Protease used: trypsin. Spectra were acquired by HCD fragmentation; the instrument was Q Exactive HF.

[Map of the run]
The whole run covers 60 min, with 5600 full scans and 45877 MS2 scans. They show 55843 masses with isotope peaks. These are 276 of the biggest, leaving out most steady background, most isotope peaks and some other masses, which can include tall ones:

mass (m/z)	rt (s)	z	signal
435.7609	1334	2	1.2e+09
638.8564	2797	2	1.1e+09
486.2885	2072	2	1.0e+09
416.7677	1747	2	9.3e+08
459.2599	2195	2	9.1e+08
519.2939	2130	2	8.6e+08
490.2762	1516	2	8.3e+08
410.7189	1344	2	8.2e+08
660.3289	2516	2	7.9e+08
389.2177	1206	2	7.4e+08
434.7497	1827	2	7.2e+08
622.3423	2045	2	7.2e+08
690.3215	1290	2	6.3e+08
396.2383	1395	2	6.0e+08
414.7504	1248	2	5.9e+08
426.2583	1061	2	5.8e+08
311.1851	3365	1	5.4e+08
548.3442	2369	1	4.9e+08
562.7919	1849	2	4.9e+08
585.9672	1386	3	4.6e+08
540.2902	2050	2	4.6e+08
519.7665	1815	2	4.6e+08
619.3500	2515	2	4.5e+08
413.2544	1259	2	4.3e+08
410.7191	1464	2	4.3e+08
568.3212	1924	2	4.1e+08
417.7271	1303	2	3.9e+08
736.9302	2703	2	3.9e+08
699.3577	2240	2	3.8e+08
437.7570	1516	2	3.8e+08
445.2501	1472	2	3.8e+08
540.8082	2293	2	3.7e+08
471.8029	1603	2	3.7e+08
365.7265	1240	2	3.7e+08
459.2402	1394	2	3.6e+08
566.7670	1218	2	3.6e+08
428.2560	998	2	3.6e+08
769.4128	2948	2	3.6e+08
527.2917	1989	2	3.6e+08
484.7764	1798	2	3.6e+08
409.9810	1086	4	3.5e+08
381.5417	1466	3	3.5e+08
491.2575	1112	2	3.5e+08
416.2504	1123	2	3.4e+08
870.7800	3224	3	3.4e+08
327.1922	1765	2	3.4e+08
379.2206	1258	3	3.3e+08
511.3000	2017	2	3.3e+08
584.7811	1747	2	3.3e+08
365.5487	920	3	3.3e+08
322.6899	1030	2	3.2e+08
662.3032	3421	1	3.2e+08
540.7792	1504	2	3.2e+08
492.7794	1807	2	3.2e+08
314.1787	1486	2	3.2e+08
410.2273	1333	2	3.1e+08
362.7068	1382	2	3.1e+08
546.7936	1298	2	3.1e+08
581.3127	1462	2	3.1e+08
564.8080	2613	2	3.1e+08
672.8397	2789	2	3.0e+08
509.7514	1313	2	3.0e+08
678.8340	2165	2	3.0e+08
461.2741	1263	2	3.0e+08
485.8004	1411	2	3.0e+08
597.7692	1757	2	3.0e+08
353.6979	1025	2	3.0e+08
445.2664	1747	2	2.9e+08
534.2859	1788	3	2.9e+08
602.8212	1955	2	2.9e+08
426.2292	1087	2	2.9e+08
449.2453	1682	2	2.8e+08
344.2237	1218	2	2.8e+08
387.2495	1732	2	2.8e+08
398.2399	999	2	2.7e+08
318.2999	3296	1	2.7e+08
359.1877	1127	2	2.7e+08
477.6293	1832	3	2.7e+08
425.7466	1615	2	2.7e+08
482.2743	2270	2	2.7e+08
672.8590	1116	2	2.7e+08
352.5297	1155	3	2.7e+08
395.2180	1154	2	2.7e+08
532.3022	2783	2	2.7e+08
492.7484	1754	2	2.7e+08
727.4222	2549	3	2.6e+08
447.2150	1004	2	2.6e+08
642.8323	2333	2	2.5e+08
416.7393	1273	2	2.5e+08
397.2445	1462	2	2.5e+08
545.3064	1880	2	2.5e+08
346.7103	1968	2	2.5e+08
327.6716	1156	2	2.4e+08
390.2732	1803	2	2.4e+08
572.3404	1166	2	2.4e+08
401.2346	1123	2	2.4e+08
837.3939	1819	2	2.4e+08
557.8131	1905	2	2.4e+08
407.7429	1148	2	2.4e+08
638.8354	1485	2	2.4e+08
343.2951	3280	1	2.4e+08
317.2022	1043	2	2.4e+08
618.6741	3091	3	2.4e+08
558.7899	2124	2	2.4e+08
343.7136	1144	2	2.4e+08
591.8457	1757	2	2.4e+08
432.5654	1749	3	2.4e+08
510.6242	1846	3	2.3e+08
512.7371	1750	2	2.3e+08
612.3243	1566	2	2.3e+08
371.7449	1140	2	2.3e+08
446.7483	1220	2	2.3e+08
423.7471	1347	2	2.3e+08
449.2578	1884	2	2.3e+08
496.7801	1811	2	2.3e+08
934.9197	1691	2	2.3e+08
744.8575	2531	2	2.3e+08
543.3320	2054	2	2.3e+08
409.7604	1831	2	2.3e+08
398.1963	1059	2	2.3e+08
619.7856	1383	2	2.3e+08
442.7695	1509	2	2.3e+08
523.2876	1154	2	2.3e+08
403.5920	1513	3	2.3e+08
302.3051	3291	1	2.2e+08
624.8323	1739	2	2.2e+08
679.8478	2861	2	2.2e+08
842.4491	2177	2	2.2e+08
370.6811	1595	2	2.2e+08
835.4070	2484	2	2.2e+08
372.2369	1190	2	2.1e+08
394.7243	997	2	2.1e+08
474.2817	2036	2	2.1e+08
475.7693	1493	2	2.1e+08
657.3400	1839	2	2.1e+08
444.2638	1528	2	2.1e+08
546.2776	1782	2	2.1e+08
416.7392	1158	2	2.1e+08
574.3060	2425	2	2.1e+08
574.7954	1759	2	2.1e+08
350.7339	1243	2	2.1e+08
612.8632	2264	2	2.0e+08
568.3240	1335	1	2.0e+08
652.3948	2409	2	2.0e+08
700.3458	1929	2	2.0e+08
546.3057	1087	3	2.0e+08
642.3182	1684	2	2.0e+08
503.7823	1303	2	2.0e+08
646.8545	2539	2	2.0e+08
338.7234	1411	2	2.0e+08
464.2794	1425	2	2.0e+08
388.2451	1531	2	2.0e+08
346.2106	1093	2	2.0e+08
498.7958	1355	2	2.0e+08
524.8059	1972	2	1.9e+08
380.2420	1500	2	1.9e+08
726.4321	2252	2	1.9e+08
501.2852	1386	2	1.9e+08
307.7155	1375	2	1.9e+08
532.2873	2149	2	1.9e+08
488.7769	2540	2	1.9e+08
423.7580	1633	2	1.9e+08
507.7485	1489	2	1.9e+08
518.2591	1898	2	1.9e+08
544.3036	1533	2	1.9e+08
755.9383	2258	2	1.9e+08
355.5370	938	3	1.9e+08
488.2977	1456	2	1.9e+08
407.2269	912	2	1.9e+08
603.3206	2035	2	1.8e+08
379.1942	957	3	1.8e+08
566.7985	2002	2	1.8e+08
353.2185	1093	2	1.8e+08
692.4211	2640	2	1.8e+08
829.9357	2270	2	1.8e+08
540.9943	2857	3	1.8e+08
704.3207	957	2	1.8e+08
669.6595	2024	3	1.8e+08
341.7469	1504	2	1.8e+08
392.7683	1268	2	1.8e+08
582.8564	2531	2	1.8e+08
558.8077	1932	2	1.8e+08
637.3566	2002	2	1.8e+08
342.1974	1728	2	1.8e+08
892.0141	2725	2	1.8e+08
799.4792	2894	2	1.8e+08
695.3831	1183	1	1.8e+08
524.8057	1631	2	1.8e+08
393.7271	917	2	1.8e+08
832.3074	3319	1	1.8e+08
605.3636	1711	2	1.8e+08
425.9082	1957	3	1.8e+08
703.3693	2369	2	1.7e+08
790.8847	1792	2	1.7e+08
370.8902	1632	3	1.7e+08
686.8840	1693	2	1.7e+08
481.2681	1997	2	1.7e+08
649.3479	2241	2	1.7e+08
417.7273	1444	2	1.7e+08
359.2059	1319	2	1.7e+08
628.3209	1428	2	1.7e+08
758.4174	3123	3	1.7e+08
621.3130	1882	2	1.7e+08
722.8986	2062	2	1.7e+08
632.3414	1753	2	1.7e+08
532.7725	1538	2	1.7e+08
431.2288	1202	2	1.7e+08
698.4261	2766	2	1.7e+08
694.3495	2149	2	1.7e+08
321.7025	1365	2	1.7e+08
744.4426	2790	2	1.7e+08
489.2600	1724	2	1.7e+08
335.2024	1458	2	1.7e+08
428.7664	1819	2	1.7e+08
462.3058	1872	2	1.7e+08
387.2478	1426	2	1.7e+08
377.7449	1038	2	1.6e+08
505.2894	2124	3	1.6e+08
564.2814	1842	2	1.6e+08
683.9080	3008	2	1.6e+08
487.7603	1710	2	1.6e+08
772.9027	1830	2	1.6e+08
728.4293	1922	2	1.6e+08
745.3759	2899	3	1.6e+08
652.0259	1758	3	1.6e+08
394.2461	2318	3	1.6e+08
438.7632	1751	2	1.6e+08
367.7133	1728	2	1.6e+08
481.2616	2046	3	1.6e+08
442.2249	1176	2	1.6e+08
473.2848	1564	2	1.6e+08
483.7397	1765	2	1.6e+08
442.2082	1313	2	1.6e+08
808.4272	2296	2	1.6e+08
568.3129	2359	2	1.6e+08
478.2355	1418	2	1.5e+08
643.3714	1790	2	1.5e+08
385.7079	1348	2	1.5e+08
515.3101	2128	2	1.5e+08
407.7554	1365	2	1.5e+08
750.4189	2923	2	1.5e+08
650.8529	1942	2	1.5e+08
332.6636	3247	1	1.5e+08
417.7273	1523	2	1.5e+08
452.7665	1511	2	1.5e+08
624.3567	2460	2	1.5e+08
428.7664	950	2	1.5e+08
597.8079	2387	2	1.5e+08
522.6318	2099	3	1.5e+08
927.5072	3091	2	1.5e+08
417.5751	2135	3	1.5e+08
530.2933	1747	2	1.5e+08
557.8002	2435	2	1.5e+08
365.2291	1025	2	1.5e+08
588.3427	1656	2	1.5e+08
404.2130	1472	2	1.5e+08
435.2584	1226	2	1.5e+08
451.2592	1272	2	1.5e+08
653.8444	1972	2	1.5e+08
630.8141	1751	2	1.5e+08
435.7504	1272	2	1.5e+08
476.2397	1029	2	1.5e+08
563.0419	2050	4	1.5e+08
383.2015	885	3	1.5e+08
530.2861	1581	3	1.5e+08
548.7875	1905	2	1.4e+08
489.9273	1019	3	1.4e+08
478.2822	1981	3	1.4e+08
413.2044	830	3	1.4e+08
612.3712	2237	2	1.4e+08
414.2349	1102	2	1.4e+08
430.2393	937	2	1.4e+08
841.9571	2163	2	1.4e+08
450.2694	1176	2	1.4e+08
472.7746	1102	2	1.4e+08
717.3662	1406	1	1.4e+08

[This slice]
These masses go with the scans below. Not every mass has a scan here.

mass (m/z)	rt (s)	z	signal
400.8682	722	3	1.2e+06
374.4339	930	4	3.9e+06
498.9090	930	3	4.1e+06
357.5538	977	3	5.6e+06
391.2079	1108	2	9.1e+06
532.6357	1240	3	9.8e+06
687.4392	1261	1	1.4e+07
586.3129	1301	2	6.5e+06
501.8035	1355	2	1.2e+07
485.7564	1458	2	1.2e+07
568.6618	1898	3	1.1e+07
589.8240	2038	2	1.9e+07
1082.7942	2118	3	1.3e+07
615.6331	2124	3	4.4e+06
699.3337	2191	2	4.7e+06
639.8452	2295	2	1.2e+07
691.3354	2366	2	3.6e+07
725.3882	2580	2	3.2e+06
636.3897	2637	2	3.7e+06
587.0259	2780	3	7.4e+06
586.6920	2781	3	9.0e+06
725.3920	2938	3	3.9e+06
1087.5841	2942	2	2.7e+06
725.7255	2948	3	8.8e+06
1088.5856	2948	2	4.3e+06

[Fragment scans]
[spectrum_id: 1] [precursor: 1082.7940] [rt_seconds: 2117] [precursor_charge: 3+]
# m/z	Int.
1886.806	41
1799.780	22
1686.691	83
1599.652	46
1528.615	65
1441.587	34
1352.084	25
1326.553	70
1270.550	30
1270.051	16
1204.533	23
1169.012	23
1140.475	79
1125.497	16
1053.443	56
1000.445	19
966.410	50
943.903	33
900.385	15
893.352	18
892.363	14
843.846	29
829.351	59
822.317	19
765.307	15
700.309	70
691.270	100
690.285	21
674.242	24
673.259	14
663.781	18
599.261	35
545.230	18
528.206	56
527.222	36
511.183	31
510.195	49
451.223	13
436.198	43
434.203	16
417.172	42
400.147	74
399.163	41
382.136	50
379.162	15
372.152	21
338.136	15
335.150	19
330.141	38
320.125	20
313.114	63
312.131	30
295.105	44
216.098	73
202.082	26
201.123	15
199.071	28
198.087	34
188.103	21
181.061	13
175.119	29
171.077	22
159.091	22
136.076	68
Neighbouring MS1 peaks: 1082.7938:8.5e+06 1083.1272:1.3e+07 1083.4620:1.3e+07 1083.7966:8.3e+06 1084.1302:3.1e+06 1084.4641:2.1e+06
Top candidate: QSNSQYMASSYLSLSASDWSSHETYTC[+57.0215]R
Chance of being right: 0.99
Marked peaks:
136.076 → imm(Y)
159.091 → imm(W)
175.119 → y1
188.103 → a2
198.087 → b2-H2O
199.071 → b2-NH3
201.123 → internal LS
202.082 → internal SN
216.098 → b2
312.131 → b3-H2O
313.114 → b3-NH3
320.125 → internal SSY-H2O
330.141 → b3
335.150 → y2
338.136 → internal SSY
379.162 → internal SQY
399.163 → b4-H2O
400.147 → b4-NH3
417.172 → b4
436.198 → y3
451.223 → internal SSYL
527.222 → y8^2
528.206 → b5-NH3
545.230 → b5
599.261 → y4
663.781 → y10^2
690.285 → b6-H2O
691.270 → b6-NH3
700.309 → y5
822.317 → b7-NH3
829.351 → y6
843.846 → y14^2
892.363 → b8-H2O
893.352 → b8-NH3
900.385 → y15^2
943.903 → y16^2
966.410 → y7
1000.445 → y17^2
1053.443 → y8
1125.497 → y19^2
1140.475 → y9
1169.012 → y20^2
1204.533 → y21^2
1270.051 → y22^2
1270.550 → y22^2+i
1326.553 → y10
1441.587 → y11
1528.615 → y12
1599.652 → y13
1686.691 → y14
1799.780 → y15
1886.806 → y16

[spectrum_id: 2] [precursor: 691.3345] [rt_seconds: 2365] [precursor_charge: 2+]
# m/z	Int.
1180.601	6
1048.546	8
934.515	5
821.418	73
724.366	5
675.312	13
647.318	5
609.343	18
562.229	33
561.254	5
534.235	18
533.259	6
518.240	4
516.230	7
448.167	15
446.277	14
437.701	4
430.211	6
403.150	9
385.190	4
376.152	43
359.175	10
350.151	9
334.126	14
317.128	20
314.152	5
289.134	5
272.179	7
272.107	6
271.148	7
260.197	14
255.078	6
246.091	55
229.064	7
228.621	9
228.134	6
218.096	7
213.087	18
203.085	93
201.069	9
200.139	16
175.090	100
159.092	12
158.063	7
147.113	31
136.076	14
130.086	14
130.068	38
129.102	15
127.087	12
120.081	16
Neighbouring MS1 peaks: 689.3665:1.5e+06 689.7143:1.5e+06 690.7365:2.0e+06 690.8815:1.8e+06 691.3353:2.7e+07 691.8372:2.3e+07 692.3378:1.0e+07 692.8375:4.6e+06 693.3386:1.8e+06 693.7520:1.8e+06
Top candidate: MAMNIPDYWIK
Chance of being right: 0.99
Marked peaks:
129.102 → y1-H2O
130.086 → y1-NH3
136.076 → imm(Y)
147.113 → y1
159.092 → imm(W)
175.090 → a2
200.139 → internal NI-CO
203.085 → b2
213.087 → internal PD
218.096 → internal MN-CO
228.134 → internal NI
246.091 → internal MN
260.197 → y2
317.128 → internal AMN
334.126 → b3
350.151 → internal YW
359.175 → internal MNI
376.152 → internal PDY
430.211 → internal AMNI
446.277 → y3
448.167 → b4
533.259 → a5
561.254 → b5
562.229 → internal PDYW
609.343 → y4
675.312 → internal PDYWI
724.366 → y5
821.418 → y6
934.515 → y7
1048.546 → y8

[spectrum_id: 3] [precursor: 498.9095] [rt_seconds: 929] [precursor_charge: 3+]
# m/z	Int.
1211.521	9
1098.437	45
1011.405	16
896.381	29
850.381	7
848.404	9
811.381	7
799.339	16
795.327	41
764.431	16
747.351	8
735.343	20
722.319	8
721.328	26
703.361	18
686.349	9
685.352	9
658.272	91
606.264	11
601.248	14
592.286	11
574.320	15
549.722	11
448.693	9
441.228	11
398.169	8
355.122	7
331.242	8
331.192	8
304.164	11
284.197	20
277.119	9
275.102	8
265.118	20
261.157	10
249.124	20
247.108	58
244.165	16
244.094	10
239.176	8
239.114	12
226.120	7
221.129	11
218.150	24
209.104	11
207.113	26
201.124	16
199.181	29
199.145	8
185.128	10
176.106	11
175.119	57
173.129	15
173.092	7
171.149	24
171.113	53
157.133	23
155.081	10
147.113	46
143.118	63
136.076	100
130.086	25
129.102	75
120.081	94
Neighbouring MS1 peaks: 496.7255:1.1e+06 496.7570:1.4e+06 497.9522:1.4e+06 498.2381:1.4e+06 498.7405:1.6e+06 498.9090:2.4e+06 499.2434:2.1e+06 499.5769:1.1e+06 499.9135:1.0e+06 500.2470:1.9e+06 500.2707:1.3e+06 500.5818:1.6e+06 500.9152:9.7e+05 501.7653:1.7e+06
Top candidate: IGIISDTHGC[+57.0215]HER
Chance of being right: 0.99
Marked peaks:
143.118 → a2
171.113 → b2
175.119 → y1
284.197 → b3
304.164 → y2
398.169 → y6^2
448.693 → y7^2
549.722 → y9^2
601.248 → y4
606.264 → y10^2
658.272 → y5
795.327 → y6
896.381 → y7
1011.405 → y8
1098.437 → y9
1211.521 → y10

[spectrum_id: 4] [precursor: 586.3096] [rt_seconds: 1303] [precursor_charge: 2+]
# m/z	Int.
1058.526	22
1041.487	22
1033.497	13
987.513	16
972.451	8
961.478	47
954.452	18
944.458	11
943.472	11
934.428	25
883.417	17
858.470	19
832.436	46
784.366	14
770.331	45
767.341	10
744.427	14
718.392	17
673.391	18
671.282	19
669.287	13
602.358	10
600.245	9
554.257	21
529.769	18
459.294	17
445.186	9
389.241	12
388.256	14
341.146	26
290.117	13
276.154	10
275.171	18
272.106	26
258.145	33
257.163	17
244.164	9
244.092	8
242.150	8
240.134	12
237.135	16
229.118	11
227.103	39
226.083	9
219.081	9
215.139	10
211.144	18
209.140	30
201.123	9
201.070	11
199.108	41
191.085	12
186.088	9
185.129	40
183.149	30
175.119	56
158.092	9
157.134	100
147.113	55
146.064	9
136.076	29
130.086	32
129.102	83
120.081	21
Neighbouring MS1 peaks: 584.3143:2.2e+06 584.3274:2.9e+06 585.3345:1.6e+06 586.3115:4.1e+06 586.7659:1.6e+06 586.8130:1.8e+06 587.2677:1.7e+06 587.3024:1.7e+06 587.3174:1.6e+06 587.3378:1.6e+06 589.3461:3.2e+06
Top candidate: LPENMQALQK
Chance of being right: 0.99
Marked peaks:
129.102 → y1-H2O
130.086 → y1-NH3
147.113 → y1
183.149 → a2
211.144 → b2
257.163 → y2-H2O
258.145 → y2-NH3
275.171 → y2
341.146 → internal PEN
388.256 → y3
445.186 → internal NMQA
459.294 → y4
529.769 → y9^2
600.245 → internal PENMQ
671.282 → internal PENMQA
718.392 → y6
767.341 → b7-NH3
784.366 → b7
832.436 → y7
943.472 → y8-H2O
944.458 → y8-NH3
961.478 → y8
1058.526 → y9

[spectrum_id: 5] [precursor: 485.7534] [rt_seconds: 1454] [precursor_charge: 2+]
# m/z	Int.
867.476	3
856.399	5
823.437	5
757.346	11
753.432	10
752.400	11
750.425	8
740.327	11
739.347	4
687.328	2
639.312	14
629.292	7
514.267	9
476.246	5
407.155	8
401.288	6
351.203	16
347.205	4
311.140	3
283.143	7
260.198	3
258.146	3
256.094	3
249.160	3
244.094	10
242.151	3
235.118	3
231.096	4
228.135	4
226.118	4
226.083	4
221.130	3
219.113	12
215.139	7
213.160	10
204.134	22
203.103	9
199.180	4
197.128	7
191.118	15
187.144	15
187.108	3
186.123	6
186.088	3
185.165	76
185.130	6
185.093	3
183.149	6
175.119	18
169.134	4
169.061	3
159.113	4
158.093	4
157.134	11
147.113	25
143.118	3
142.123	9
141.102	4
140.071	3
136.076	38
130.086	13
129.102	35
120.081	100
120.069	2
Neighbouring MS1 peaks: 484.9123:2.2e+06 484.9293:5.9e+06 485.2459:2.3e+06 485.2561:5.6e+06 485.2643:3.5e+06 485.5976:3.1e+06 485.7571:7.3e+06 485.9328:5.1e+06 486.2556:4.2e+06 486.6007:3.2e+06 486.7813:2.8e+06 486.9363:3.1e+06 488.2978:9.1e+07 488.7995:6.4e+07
Top candidate: FAIYETAR
Chance of being right: 0.99
Marked peaks:
120.081 → imm(F)
136.076 → imm(Y)
158.093 → y1-NH3
175.119 → y1
191.118 → a2
219.113 → b2
347.205 → y3
476.246 → y4
639.312 → y5
752.400 → y6
823.437 → y7

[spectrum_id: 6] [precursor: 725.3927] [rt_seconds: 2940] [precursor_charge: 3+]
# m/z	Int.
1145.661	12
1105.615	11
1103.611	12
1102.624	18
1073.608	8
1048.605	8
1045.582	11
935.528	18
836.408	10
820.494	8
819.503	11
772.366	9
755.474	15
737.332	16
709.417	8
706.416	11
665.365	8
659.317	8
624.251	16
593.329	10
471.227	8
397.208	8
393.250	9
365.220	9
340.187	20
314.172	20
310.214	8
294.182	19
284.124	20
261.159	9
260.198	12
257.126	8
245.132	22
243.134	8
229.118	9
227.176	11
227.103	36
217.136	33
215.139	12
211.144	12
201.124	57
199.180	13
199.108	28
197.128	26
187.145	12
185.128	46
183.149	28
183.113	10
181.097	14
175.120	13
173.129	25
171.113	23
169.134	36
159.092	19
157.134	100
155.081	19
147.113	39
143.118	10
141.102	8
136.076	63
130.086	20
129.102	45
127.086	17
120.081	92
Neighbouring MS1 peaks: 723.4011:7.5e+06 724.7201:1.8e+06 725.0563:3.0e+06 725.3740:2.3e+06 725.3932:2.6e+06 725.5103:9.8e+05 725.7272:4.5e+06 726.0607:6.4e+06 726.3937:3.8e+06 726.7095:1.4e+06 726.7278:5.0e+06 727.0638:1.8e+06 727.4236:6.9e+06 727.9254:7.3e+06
Top candidate: AIEMGAQAVTVGPEIILDAFK selected as M+1
Chance of being right: 0.99
Marked peaks:
120.081 → imm(F)
129.102 → y1-H2O
130.086 → y1-NH3
147.113 → y1
157.134 → a2
183.113 → y3^2
185.128 → b2
257.126 → internal GAQ
284.124 → internal GPE
294.182 → y2
314.172 → b3
340.187 → internal PEI
365.220 → y3
397.208 → internal GPEI
593.329 → y5
706.416 → y6
772.366 → b8
819.503 → y7
1045.582 → y9
1102.624 → y10

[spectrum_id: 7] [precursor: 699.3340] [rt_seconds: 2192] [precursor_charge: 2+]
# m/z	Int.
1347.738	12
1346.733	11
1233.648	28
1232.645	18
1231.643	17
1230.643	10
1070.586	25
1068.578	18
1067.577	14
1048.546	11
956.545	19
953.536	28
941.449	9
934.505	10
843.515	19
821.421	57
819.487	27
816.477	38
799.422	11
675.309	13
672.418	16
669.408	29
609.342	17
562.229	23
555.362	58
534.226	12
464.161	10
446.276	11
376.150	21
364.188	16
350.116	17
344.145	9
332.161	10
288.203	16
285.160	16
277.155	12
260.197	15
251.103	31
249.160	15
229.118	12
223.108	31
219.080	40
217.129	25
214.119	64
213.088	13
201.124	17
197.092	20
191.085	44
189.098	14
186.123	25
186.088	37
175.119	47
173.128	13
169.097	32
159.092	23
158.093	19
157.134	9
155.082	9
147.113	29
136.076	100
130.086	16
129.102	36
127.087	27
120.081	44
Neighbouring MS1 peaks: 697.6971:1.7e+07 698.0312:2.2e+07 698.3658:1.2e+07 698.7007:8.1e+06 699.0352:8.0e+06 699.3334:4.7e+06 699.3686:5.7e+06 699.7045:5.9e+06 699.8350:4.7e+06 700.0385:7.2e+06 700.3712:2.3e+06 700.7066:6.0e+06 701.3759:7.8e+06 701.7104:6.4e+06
Against scan 2, the neutral mass is about 16.00 Da heavier. Recurring here: scan 2's y1, y2, y3, y4, y6, y7 and y8. Shifted by that mass: scan 2's b2 to 219.080, b4 to 464.161.
Top candidate: M[+15.9949]AMNIPDYWIK
Chance of being right: 0.98
Marked peaks:
129.102 → y1-H2O
130.086 → y1-NH3
136.076 → imm(Y)
147.113 → y1
155.082 → b2-CH4SO
159.092 → imm(W)
191.085 → a2
219.080 → b2
260.197 → y2
376.150 → internal PDY
446.276 → y3
464.161 → b4
562.229 → internal PDYW
609.342 → y4
821.421 → y6
934.505 → y7
1048.546 → y8

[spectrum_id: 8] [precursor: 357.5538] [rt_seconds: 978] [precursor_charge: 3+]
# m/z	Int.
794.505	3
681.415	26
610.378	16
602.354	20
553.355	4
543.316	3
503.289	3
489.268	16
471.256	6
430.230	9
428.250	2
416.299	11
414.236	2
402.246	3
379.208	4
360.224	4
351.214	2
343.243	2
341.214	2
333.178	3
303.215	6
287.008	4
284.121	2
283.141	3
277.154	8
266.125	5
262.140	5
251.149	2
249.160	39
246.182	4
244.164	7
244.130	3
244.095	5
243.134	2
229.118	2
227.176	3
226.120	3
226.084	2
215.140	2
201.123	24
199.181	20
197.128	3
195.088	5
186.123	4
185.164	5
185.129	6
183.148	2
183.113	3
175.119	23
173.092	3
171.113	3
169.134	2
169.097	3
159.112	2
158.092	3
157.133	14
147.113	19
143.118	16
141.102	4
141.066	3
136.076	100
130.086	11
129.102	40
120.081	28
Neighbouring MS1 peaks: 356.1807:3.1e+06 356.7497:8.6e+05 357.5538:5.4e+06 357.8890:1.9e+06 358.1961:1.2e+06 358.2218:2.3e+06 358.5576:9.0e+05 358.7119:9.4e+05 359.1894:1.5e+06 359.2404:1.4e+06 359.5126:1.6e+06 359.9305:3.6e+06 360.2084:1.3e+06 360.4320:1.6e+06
Top candidate: IYLAGHIKR
Chance of being right: 0.50
Close rivals: LYLAGHIKR [0.50]
The sequence fits with Ile and with Leu.
Marked peaks under the best match:
136.076 → imm(Y)
157.133 → internal LA-CO
158.092 → y1-NH3
175.119 → y1
185.129 → internal LA
195.088 → internal GH
249.160 → a2
251.149 → internal HI
266.125 → internal AGH
277.154 → b2
303.215 → y2
341.214 → y6^2
379.208 → internal LAGH
416.299 → y3
553.355 → y4
610.378 → y5
681.415 → y6
794.505 → y7

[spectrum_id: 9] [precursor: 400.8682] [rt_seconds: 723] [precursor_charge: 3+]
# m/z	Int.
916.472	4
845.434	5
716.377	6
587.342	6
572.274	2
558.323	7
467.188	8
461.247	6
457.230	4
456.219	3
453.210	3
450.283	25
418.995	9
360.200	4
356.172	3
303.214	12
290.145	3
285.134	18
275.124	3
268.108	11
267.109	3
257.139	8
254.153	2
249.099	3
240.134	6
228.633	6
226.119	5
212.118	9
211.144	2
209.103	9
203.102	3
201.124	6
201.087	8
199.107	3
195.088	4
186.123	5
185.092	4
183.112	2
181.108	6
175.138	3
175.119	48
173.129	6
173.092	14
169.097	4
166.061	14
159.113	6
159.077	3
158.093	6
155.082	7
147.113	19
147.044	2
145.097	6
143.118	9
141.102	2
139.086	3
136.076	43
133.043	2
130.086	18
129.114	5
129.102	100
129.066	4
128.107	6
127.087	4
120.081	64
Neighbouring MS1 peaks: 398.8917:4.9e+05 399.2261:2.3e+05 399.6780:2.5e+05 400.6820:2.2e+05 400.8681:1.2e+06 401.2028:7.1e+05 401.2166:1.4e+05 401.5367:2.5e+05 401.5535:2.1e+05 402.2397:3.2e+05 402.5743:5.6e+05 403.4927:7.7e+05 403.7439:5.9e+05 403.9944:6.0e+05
Top candidate: FHAEEHFKR
Chance of being right: 0.99
Marked peaks:
120.081 → imm(F)
129.114 → imm(R)
158.093 → y1-NH3
175.119 → y1
257.139 → a2
285.134 → b2
303.214 → y2
356.172 → b3
450.283 → y3
467.188 → internal HAEE
587.342 → y4
716.377 → y5
845.434 → y6
916.472 → y7

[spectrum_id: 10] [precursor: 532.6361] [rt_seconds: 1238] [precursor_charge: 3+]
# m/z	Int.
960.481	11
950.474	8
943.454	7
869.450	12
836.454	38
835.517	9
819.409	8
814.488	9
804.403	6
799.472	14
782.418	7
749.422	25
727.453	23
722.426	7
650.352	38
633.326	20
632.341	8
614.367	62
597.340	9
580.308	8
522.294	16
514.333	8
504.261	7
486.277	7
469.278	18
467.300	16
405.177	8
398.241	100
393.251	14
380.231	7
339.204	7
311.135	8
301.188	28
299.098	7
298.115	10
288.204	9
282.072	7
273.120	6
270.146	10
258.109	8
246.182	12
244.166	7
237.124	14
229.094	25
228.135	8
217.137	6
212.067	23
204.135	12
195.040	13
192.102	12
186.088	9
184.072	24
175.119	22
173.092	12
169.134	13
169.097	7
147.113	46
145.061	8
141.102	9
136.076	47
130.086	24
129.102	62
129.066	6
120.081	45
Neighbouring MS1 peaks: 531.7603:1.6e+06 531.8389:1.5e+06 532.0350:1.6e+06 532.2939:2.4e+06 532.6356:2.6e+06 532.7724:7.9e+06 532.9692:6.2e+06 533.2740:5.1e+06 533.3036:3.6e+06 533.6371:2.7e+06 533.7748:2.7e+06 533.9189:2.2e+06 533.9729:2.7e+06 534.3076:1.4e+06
Top candidate: KPVAAFISGQQAPPGK
Chance of being right: 0.99
Marked peaks:
120.081 → imm(F)
129.102 → y1-H2O
130.086 → y1-NH3
147.113 → y1
204.135 → y2
273.120 → internal SGQ
301.188 → y3
339.204 → internal PVAA
380.231 → y4-H2O
398.241 → y4
467.300 → b5
469.278 → y5
580.308 → y6-NH3
597.340 → y6
614.367 → b6
727.453 → b7
782.418 → y8
814.488 → b8
869.450 → y9

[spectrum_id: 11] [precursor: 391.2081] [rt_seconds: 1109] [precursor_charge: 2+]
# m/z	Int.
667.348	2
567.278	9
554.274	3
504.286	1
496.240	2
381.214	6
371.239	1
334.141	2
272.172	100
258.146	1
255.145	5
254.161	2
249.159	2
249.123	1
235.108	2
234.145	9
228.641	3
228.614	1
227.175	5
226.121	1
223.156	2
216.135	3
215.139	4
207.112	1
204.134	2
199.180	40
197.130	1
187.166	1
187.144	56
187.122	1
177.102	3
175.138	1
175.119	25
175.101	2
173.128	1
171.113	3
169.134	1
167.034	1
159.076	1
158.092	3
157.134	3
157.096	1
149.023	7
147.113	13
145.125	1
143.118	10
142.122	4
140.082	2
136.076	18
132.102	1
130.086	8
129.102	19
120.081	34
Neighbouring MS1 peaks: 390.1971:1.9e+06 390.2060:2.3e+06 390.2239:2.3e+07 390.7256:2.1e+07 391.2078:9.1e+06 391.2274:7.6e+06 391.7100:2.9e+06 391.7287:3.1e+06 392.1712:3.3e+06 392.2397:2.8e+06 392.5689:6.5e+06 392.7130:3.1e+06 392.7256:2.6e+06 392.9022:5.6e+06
Top candidate: TIADFSK
Chance of being right: 0.80
Close rivals: another sequence or form [0.20]
Marked peaks:
120.081 → imm(F)
129.102 → y1-H2O
130.086 → y1-NH3
147.113 → y1
187.144 → a2
197.130 → b2-H2O
215.139 → b2
216.135 → y2-H2O
234.145 → y2
334.141 → internal ADF
381.214 → y3
496.240 → y4
567.278 → y5

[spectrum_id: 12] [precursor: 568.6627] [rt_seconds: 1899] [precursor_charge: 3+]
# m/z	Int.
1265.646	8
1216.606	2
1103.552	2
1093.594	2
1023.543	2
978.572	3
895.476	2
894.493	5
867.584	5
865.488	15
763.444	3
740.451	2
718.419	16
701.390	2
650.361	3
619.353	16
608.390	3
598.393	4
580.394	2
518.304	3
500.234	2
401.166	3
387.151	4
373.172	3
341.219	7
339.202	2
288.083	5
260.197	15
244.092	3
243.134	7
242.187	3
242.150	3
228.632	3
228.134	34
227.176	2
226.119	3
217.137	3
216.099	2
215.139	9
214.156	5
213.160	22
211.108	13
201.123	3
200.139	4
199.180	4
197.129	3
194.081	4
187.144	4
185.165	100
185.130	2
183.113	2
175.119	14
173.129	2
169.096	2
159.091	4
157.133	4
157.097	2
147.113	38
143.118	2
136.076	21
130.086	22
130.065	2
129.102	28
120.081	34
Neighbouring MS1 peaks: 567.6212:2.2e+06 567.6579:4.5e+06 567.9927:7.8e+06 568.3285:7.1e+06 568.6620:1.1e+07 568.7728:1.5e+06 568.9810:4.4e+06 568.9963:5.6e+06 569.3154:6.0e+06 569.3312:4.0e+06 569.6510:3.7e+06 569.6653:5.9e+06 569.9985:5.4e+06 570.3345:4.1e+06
Top candidate: no confident match

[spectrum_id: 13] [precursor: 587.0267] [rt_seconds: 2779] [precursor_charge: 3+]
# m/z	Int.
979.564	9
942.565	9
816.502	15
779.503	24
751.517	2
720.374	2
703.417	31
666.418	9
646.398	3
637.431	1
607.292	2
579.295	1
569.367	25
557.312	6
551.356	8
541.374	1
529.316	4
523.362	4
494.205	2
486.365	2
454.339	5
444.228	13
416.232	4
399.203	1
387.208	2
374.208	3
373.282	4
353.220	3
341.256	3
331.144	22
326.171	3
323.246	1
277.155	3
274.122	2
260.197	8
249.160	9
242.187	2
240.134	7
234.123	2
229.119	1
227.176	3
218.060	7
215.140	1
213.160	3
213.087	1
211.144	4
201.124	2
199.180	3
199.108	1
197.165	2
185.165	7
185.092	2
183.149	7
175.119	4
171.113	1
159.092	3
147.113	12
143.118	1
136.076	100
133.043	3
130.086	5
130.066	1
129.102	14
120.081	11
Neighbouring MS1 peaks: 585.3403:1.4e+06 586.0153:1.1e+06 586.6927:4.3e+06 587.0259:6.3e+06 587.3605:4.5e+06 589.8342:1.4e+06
Top candidate: KLVLDPLYLGC[+57.0215]LIIK selected as M+1
Chance of being right: 0.99
Marked peaks:
129.102 → y1-H2O
130.086 → y1-NH3
133.043 → imm(C(cam))
136.076 → imm(Y)
143.118 → internal LG-CO
147.113 → y1
171.113 → internal LG
183.149 → internal PL-CO
185.092 → internal DP-CO
185.165 → internal LV-CO
199.180 → internal LI-CO
201.124 → internal LD-CO
211.144 → internal PL
213.087 → internal DP
213.160 → internal LV
218.060 → internal GC[+57.0215]
227.176 → internal LI
229.119 → internal LD
242.187 → b2
249.160 → internal LY-CO
260.197 → y2
274.122 → internal C[+57.0215]L
277.155 → internal LY
323.246 → b3-H2O
326.171 → internal LDP
331.144 → internal LGC[+57.0215]
341.256 → b3
373.282 → y3
374.208 → internal PLY
387.208 → internal C[+57.0215]LI
444.228 → internal LGC[+57.0215]L
454.339 → b4
486.365 → y4
494.205 → internal YLGC[+57.0215]
541.374 → a5
551.356 → b5-H2O
569.367 → b5
646.398 → y5
666.418 → b6
703.417 → y6
779.503 → b7
816.502 → y7
942.565 → b8
979.564 → y8

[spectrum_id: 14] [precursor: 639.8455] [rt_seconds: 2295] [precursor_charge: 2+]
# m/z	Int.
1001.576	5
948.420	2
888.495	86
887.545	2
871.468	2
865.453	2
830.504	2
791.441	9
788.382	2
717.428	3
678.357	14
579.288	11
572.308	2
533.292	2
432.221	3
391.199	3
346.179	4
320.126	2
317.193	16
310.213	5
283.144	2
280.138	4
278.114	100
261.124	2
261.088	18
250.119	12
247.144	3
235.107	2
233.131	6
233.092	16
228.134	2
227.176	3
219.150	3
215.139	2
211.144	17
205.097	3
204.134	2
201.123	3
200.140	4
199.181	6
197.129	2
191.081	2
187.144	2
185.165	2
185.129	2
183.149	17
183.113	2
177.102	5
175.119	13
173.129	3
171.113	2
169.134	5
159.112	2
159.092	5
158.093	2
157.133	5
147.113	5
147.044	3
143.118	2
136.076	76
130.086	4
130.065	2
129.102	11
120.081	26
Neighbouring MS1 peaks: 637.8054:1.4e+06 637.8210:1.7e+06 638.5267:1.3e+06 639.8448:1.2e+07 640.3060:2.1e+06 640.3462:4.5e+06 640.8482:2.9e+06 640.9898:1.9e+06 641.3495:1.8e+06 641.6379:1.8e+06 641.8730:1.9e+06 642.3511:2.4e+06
Top candidate: YNLPLFLDGAR
Chance of being right: 0.90
Marked peaks:
120.081 → imm(F)
136.076 → imm(Y)
158.093 → y1-NH3
175.119 → y1
183.149 → internal LP-CO
200.140 → internal NL-CO
211.144 → internal LP
228.134 → internal NL
250.119 → a2
261.088 → b2-NH3
278.114 → b2
391.199 → b3
678.357 → y6
791.441 → y7
871.468 → y8-NH3
888.495 → y8
1001.576 → y9

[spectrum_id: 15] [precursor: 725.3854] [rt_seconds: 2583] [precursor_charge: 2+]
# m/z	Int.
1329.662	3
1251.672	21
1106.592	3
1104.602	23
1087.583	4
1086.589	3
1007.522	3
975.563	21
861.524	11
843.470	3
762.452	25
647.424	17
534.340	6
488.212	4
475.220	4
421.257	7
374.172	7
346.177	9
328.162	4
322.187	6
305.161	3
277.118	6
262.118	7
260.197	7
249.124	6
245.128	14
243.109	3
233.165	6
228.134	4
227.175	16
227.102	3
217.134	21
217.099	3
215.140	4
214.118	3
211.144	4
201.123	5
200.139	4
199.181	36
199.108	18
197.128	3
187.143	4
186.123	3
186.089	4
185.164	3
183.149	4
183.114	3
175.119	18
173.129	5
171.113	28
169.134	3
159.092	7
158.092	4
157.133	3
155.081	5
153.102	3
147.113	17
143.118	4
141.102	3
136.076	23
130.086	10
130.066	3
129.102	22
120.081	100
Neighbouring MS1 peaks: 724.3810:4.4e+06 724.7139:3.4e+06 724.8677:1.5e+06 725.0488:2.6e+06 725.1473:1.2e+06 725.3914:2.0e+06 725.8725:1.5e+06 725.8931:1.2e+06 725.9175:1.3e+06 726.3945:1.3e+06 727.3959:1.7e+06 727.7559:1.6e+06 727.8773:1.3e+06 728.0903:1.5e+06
Top candidate: TPFENVDLIVFR
Chance of being right: 0.90
Marked peaks:
120.081 → imm(F)
158.092 → y1-NH3
171.113 → a2
175.119 → y1
186.123 → internal NV-CO
199.108 → b2
199.181 → internal LI-CO
214.118 → internal NV
217.134 → internal PF-CO
227.175 → internal LI
245.128 → internal PF
249.124 → internal FE-CO
277.118 → internal FE
305.161 → y2-NH3
322.187 → y2
328.162 → b3-H2O
346.177 → b3
374.172 → internal PFE
421.257 → y3
475.220 → b4
488.212 → internal PFEN
534.340 → y4
647.424 → y5
762.452 → y6
861.524 → y7
975.563 → y8
1086.589 → y9-H2O
1087.583 → y9-NH3
1104.602 → y9
1251.672 → y10

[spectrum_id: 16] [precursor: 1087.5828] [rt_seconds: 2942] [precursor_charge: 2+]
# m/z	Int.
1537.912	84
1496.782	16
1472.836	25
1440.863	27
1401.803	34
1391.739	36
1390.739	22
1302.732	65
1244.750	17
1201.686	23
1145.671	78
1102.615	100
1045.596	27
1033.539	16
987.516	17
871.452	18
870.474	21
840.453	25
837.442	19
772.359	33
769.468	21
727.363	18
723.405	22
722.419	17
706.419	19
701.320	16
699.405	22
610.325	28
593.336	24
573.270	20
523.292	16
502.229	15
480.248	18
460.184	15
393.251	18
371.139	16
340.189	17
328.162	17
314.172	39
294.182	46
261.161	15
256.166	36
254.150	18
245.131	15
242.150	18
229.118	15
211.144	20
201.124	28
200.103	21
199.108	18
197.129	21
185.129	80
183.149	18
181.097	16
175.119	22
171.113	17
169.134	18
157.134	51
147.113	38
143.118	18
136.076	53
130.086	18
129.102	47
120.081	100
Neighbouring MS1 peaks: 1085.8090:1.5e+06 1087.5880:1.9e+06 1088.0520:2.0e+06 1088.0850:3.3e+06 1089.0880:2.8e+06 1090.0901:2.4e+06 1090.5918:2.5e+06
Top candidate: AIEMGAQAVTVGPEIILDAFK selected as M+1
Chance of being right: 0.99
Marked peaks:
120.081 → imm(F)
129.102 → y1-H2O
130.086 → y1-NH3
143.118 → internal AV-CO
147.113 → y1
157.134 → a2
171.113 → internal AV
185.129 → b2
200.103 → internal AQ
201.124 → internal VT
229.118 → internal LD
254.150 → internal VGP
294.182 → y2
314.172 → b3
328.162 → internal GAQA
340.189 → internal PEI
480.248 → y4
502.229 → b5
573.270 → b6
593.336 → y5
706.419 → y6
772.359 → b8
1045.596 → y9
1102.615 → y10
1201.686 → y11
1302.732 → y12
1401.803 → y13
1472.836 → y14

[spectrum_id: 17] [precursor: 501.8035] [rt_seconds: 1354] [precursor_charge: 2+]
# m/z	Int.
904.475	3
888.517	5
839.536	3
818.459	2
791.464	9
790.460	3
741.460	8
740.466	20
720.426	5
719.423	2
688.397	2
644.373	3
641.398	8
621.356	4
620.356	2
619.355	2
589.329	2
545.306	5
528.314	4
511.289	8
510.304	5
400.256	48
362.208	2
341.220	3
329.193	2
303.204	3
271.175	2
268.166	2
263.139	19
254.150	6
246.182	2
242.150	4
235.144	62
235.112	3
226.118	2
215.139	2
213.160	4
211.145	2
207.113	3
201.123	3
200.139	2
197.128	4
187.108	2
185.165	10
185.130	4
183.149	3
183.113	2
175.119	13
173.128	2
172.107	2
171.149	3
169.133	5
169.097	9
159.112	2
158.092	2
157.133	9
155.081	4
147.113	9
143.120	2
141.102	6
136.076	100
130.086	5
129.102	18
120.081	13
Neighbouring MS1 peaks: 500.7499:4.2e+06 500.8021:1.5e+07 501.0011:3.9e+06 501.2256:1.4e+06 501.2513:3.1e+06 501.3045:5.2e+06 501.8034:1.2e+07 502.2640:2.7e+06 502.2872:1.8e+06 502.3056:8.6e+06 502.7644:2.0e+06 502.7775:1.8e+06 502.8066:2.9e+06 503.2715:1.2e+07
Top candidate: YVVIQPGVK
Chance of being right: 0.99
Marked peaks:
129.102 → y1-H2O
130.086 → y1-NH3
136.076 → imm(Y)
147.113 → y1
155.081 → internal PG
185.165 → internal VI-CO
213.160 → internal VI
226.118 → internal QP
235.144 → a2
242.150 → internal IQ
246.182 → y2
254.150 → internal PGV
263.139 → b2
303.204 → y3
341.220 → internal VIQ
362.208 → b3
400.256 → y4
511.289 → y5-NH3
528.314 → y5
641.398 → y6
740.466 → y7
839.536 → y8

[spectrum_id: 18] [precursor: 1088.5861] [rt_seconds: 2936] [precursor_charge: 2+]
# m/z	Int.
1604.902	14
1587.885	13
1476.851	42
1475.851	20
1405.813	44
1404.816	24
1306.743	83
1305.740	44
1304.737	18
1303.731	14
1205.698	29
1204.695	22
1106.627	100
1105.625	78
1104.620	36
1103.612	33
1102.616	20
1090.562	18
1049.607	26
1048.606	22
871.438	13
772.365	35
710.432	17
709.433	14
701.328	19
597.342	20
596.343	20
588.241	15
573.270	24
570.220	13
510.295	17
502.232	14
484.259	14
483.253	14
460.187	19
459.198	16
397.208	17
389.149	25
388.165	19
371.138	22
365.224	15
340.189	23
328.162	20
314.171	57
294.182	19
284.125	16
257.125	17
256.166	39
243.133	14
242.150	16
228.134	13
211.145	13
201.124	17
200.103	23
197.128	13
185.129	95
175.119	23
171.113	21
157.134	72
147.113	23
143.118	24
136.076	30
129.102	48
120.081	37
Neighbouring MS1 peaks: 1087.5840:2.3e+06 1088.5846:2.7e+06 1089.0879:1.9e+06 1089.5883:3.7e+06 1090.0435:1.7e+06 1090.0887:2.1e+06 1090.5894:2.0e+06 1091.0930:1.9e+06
Top candidate: AIEMGAQAVTVGPEIILDAFK selected as M+3
Chance of being right: 0.99
Marked peaks:
120.081 → imm(F)
129.102 → y1-H2O
147.113 → y1
157.134 → a2
185.129 → b2
257.125 → internal GAQ
284.125 → internal GPE
294.182 → y2
314.171 → b3
328.162 → internal GAQA
340.189 → internal PEI
388.165 → internal MGAQ
389.149 → internal EMGA
397.208 → internal GPEI
502.232 → b5
573.270 → b6
701.328 → b7
772.365 → b8
871.438 → b9
1102.616 → y10
1103.612 → y10+i
1104.620 → y10+2i
1105.625 → y10+3i

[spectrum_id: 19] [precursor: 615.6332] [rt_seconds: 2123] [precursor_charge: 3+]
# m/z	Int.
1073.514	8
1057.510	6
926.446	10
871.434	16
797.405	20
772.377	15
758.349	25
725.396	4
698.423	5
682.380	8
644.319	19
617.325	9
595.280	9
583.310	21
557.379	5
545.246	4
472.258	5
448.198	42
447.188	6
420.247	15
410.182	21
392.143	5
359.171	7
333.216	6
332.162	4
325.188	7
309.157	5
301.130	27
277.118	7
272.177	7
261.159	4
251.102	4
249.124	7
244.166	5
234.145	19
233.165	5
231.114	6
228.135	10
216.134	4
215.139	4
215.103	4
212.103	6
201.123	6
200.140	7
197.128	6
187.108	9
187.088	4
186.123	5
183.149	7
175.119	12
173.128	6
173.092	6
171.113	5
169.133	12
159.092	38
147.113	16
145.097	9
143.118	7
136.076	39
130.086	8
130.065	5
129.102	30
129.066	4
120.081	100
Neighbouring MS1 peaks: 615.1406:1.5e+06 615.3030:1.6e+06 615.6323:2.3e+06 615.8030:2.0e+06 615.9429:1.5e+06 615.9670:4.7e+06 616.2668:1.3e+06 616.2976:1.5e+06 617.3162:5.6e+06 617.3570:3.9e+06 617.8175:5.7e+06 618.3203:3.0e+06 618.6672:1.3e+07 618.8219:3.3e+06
Top candidate: YHFPVQFEDVYSVSK
Chance of being right: 0.99
Marked peaks:
120.081 → imm(F)
129.102 → y1-H2O
130.086 → y1-NH3
136.076 → imm(Y)
147.113 → y1
169.133 → internal PV-CO
187.108 → internal SV
197.128 → internal PV
200.140 → internal VQ-CO
215.103 → internal DV
216.134 → y2-H2O
228.135 → internal VQ
234.145 → y2
249.124 → internal FE-CO
251.102 → internal YS
277.118 → internal FE
301.130 → b2
325.188 → internal PVQ
333.216 → y3
392.143 → internal FED
420.247 → y4
448.198 → b3
472.258 → internal FPVQ
545.246 → b4
583.310 → y5
644.319 → b5
682.380 → y6
772.377 → b6
797.405 → y7
926.446 → y8
1073.514 → y9

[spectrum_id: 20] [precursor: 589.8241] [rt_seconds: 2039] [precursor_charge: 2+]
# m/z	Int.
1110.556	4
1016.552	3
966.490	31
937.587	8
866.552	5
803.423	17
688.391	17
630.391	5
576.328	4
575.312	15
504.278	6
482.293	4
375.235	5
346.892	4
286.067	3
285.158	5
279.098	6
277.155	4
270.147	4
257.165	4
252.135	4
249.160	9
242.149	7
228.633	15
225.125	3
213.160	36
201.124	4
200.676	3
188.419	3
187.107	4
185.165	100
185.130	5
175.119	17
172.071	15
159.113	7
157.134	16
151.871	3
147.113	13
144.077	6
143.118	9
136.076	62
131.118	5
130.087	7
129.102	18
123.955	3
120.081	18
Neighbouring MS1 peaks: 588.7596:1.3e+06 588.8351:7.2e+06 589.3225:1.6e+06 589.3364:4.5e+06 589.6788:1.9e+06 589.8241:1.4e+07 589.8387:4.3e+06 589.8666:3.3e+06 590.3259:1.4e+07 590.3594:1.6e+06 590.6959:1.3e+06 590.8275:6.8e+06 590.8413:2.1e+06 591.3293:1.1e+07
Top candidate: VLYDLAESLR
Chance of being right: 0.99
Marked peaks:
136.076 → imm(Y)
157.134 → internal LA-CO
175.119 → y1
185.130 → internal LA
185.165 → a2
201.124 → internal SL
213.160 → b2
249.160 → internal LY-CO
277.155 → internal LY
279.098 → internal YD
375.235 → y3
504.278 → y4
575.312 → y5
803.423 → y7
966.490 → y8

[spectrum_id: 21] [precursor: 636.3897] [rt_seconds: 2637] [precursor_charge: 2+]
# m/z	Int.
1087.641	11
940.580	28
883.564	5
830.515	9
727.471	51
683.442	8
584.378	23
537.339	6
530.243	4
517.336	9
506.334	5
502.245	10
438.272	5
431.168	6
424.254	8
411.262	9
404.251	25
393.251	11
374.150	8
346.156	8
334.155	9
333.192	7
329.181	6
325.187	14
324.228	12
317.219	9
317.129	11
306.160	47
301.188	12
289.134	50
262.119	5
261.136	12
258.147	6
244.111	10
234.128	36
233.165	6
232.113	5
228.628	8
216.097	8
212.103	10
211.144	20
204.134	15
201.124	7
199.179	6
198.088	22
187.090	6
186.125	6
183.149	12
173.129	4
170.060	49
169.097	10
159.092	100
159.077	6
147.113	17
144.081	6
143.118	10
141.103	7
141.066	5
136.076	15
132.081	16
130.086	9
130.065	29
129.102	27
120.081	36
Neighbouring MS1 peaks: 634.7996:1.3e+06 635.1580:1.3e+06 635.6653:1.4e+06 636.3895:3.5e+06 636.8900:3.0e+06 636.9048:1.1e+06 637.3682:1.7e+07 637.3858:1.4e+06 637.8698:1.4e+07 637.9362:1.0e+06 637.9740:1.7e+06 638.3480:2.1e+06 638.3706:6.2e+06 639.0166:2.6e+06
Top candidate: ASGLLFVPNILK
Chance of being right: 0.95
Marked peaks:
120.081 → imm(F)
129.102 → y1-H2O
130.086 → y1-NH3
141.066 → b2-H2O
147.113 → y1
159.077 → b2
198.088 → b3-H2O
216.097 → b3
301.188 → a4
329.181 → b4
424.254 → b5-H2O
584.378 → y5
683.442 → y6
830.515 → y7
Probable second peptide in the scan: WFGGVPLISLGK (2+), giving y2 204.134, y3 317.219, b2 334.155, y4 404.251, y5 517.336, y7 727.471, y9 883.564, y10 940.580

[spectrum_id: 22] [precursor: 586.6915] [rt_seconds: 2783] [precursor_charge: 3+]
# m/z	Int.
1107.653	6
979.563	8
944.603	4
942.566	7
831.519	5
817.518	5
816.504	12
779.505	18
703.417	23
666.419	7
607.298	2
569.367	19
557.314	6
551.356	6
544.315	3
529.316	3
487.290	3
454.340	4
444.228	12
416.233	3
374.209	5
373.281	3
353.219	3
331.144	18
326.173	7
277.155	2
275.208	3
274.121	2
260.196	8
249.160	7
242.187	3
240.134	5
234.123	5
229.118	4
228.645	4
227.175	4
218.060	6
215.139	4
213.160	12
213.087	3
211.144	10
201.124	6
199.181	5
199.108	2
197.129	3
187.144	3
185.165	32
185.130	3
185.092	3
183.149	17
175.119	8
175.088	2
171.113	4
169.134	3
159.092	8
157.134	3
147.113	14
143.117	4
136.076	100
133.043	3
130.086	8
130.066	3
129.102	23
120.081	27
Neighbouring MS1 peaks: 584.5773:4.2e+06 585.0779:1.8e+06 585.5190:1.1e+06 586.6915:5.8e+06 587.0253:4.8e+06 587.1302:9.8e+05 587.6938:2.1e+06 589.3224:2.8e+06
Top candidate: KLVLDPLYLGC[+57.0215]LIIK
Chance of being right: 0.99
Marked peaks:
129.102 → y1-H2O
130.086 → y1-NH3
133.043 → imm(C(cam))
136.076 → imm(Y)
143.117 → internal LG-CO
147.113 → y1
171.113 → internal LG
183.149 → internal PL-CO
185.092 → internal DP-CO
185.165 → internal LV-CO
187.144 → y3^2
199.181 → internal LI-CO
201.124 → internal LD-CO
211.144 → internal PL
213.087 → internal DP
213.160 → internal LV
218.060 → internal GC[+57.0215]
227.175 → internal LI
229.118 → internal LD
242.187 → b2
249.160 → internal LY-CO
260.196 → y2
274.121 → internal C[+57.0215]L
277.155 → internal LY
326.173 → internal LDP
331.144 → internal LGC[+57.0215]
373.281 → y3
374.209 → internal PLY
444.228 → internal LGC[+57.0215]L
454.340 → b4
487.290 → internal PLYL
544.315 → internal PLYLG
551.356 → b5-H2O
569.367 → b5
666.419 → b6
703.417 → y6
779.505 → b7
816.504 → y7
942.566 → b8
979.563 → y8

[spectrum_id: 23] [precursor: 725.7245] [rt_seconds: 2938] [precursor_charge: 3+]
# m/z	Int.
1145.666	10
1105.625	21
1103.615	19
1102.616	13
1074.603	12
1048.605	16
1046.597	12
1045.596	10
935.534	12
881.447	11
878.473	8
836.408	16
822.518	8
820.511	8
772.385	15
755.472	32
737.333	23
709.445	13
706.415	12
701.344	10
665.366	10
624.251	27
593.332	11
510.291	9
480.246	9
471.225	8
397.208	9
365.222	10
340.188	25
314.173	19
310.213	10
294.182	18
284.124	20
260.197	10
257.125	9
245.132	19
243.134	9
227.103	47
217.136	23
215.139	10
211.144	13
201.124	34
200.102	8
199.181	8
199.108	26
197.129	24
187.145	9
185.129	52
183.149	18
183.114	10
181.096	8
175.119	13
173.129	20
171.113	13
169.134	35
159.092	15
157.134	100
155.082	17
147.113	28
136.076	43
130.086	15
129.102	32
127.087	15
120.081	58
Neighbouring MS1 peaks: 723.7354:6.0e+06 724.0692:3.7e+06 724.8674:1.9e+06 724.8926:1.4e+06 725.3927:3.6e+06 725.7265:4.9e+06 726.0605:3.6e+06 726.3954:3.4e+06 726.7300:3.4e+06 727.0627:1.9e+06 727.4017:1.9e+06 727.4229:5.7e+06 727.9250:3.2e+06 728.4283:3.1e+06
Top candidate: AIEMGAQAVTVGPEIILDAFK selected as M+2
Chance of being right: 0.98
Marked peaks:
120.081 → imm(F)
129.102 → y1-H2O
130.086 → y1-NH3
147.113 → y1
157.134 → a2
183.114 → y3^2
185.129 → b2
257.125 → internal GAQ
284.124 → internal GPE
294.182 → y2
314.173 → b3
340.188 → internal PEI
365.222 → y3
397.208 → internal GPEI
480.246 → y4
593.332 → y5
706.415 → y6
1045.596 → y9
1046.597 → y9+i
1102.616 → y10
1103.615 → y10+i

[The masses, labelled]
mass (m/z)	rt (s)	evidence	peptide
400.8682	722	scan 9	FHAEEHFKR
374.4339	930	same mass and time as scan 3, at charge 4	IGIISDTHGC[+57.0215]HER
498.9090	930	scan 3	IGIISDTHGC[+57.0215]HER
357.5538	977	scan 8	IYLAGHIKR (I or L uncertain)
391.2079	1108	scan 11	TIADFSK (uncertain)
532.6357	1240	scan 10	KPVAAFISGQQAPPGK
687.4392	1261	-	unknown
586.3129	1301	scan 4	LPENMQALQK
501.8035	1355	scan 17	YVVIQPGVK
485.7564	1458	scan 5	FAIYETAR
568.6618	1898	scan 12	unknown
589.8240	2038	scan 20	VLYDLAESLR
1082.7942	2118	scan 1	QSNSQYMASSYLSLSASDWSSHETYTC[+57.0215]R
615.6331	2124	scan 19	YHFPVQFEDVYSVSK
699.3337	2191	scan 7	M[+15.9949]AMNIPDYWIK
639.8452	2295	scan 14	YNLPLFLDGAR
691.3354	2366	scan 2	MAMNIPDYWIK
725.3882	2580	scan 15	TPFENVDLIVFR
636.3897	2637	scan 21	ASGLLFVPNILK
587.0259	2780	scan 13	KLVLDPLYLGC[+57.0215]LIIK selected as M+1
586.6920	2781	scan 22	KLVLDPLYLGC[+57.0215]LIIK
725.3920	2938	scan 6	AIEMGAQAVTVGPEIILDAFK selected as M+1
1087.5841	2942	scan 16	AIEMGAQAVTVGPEIILDAFK selected as M+1
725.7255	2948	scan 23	AIEMGAQAVTVGPEIILDAFK selected as M+2
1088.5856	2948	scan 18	AIEMGAQAVTVGPEIILDAFK selected as M+3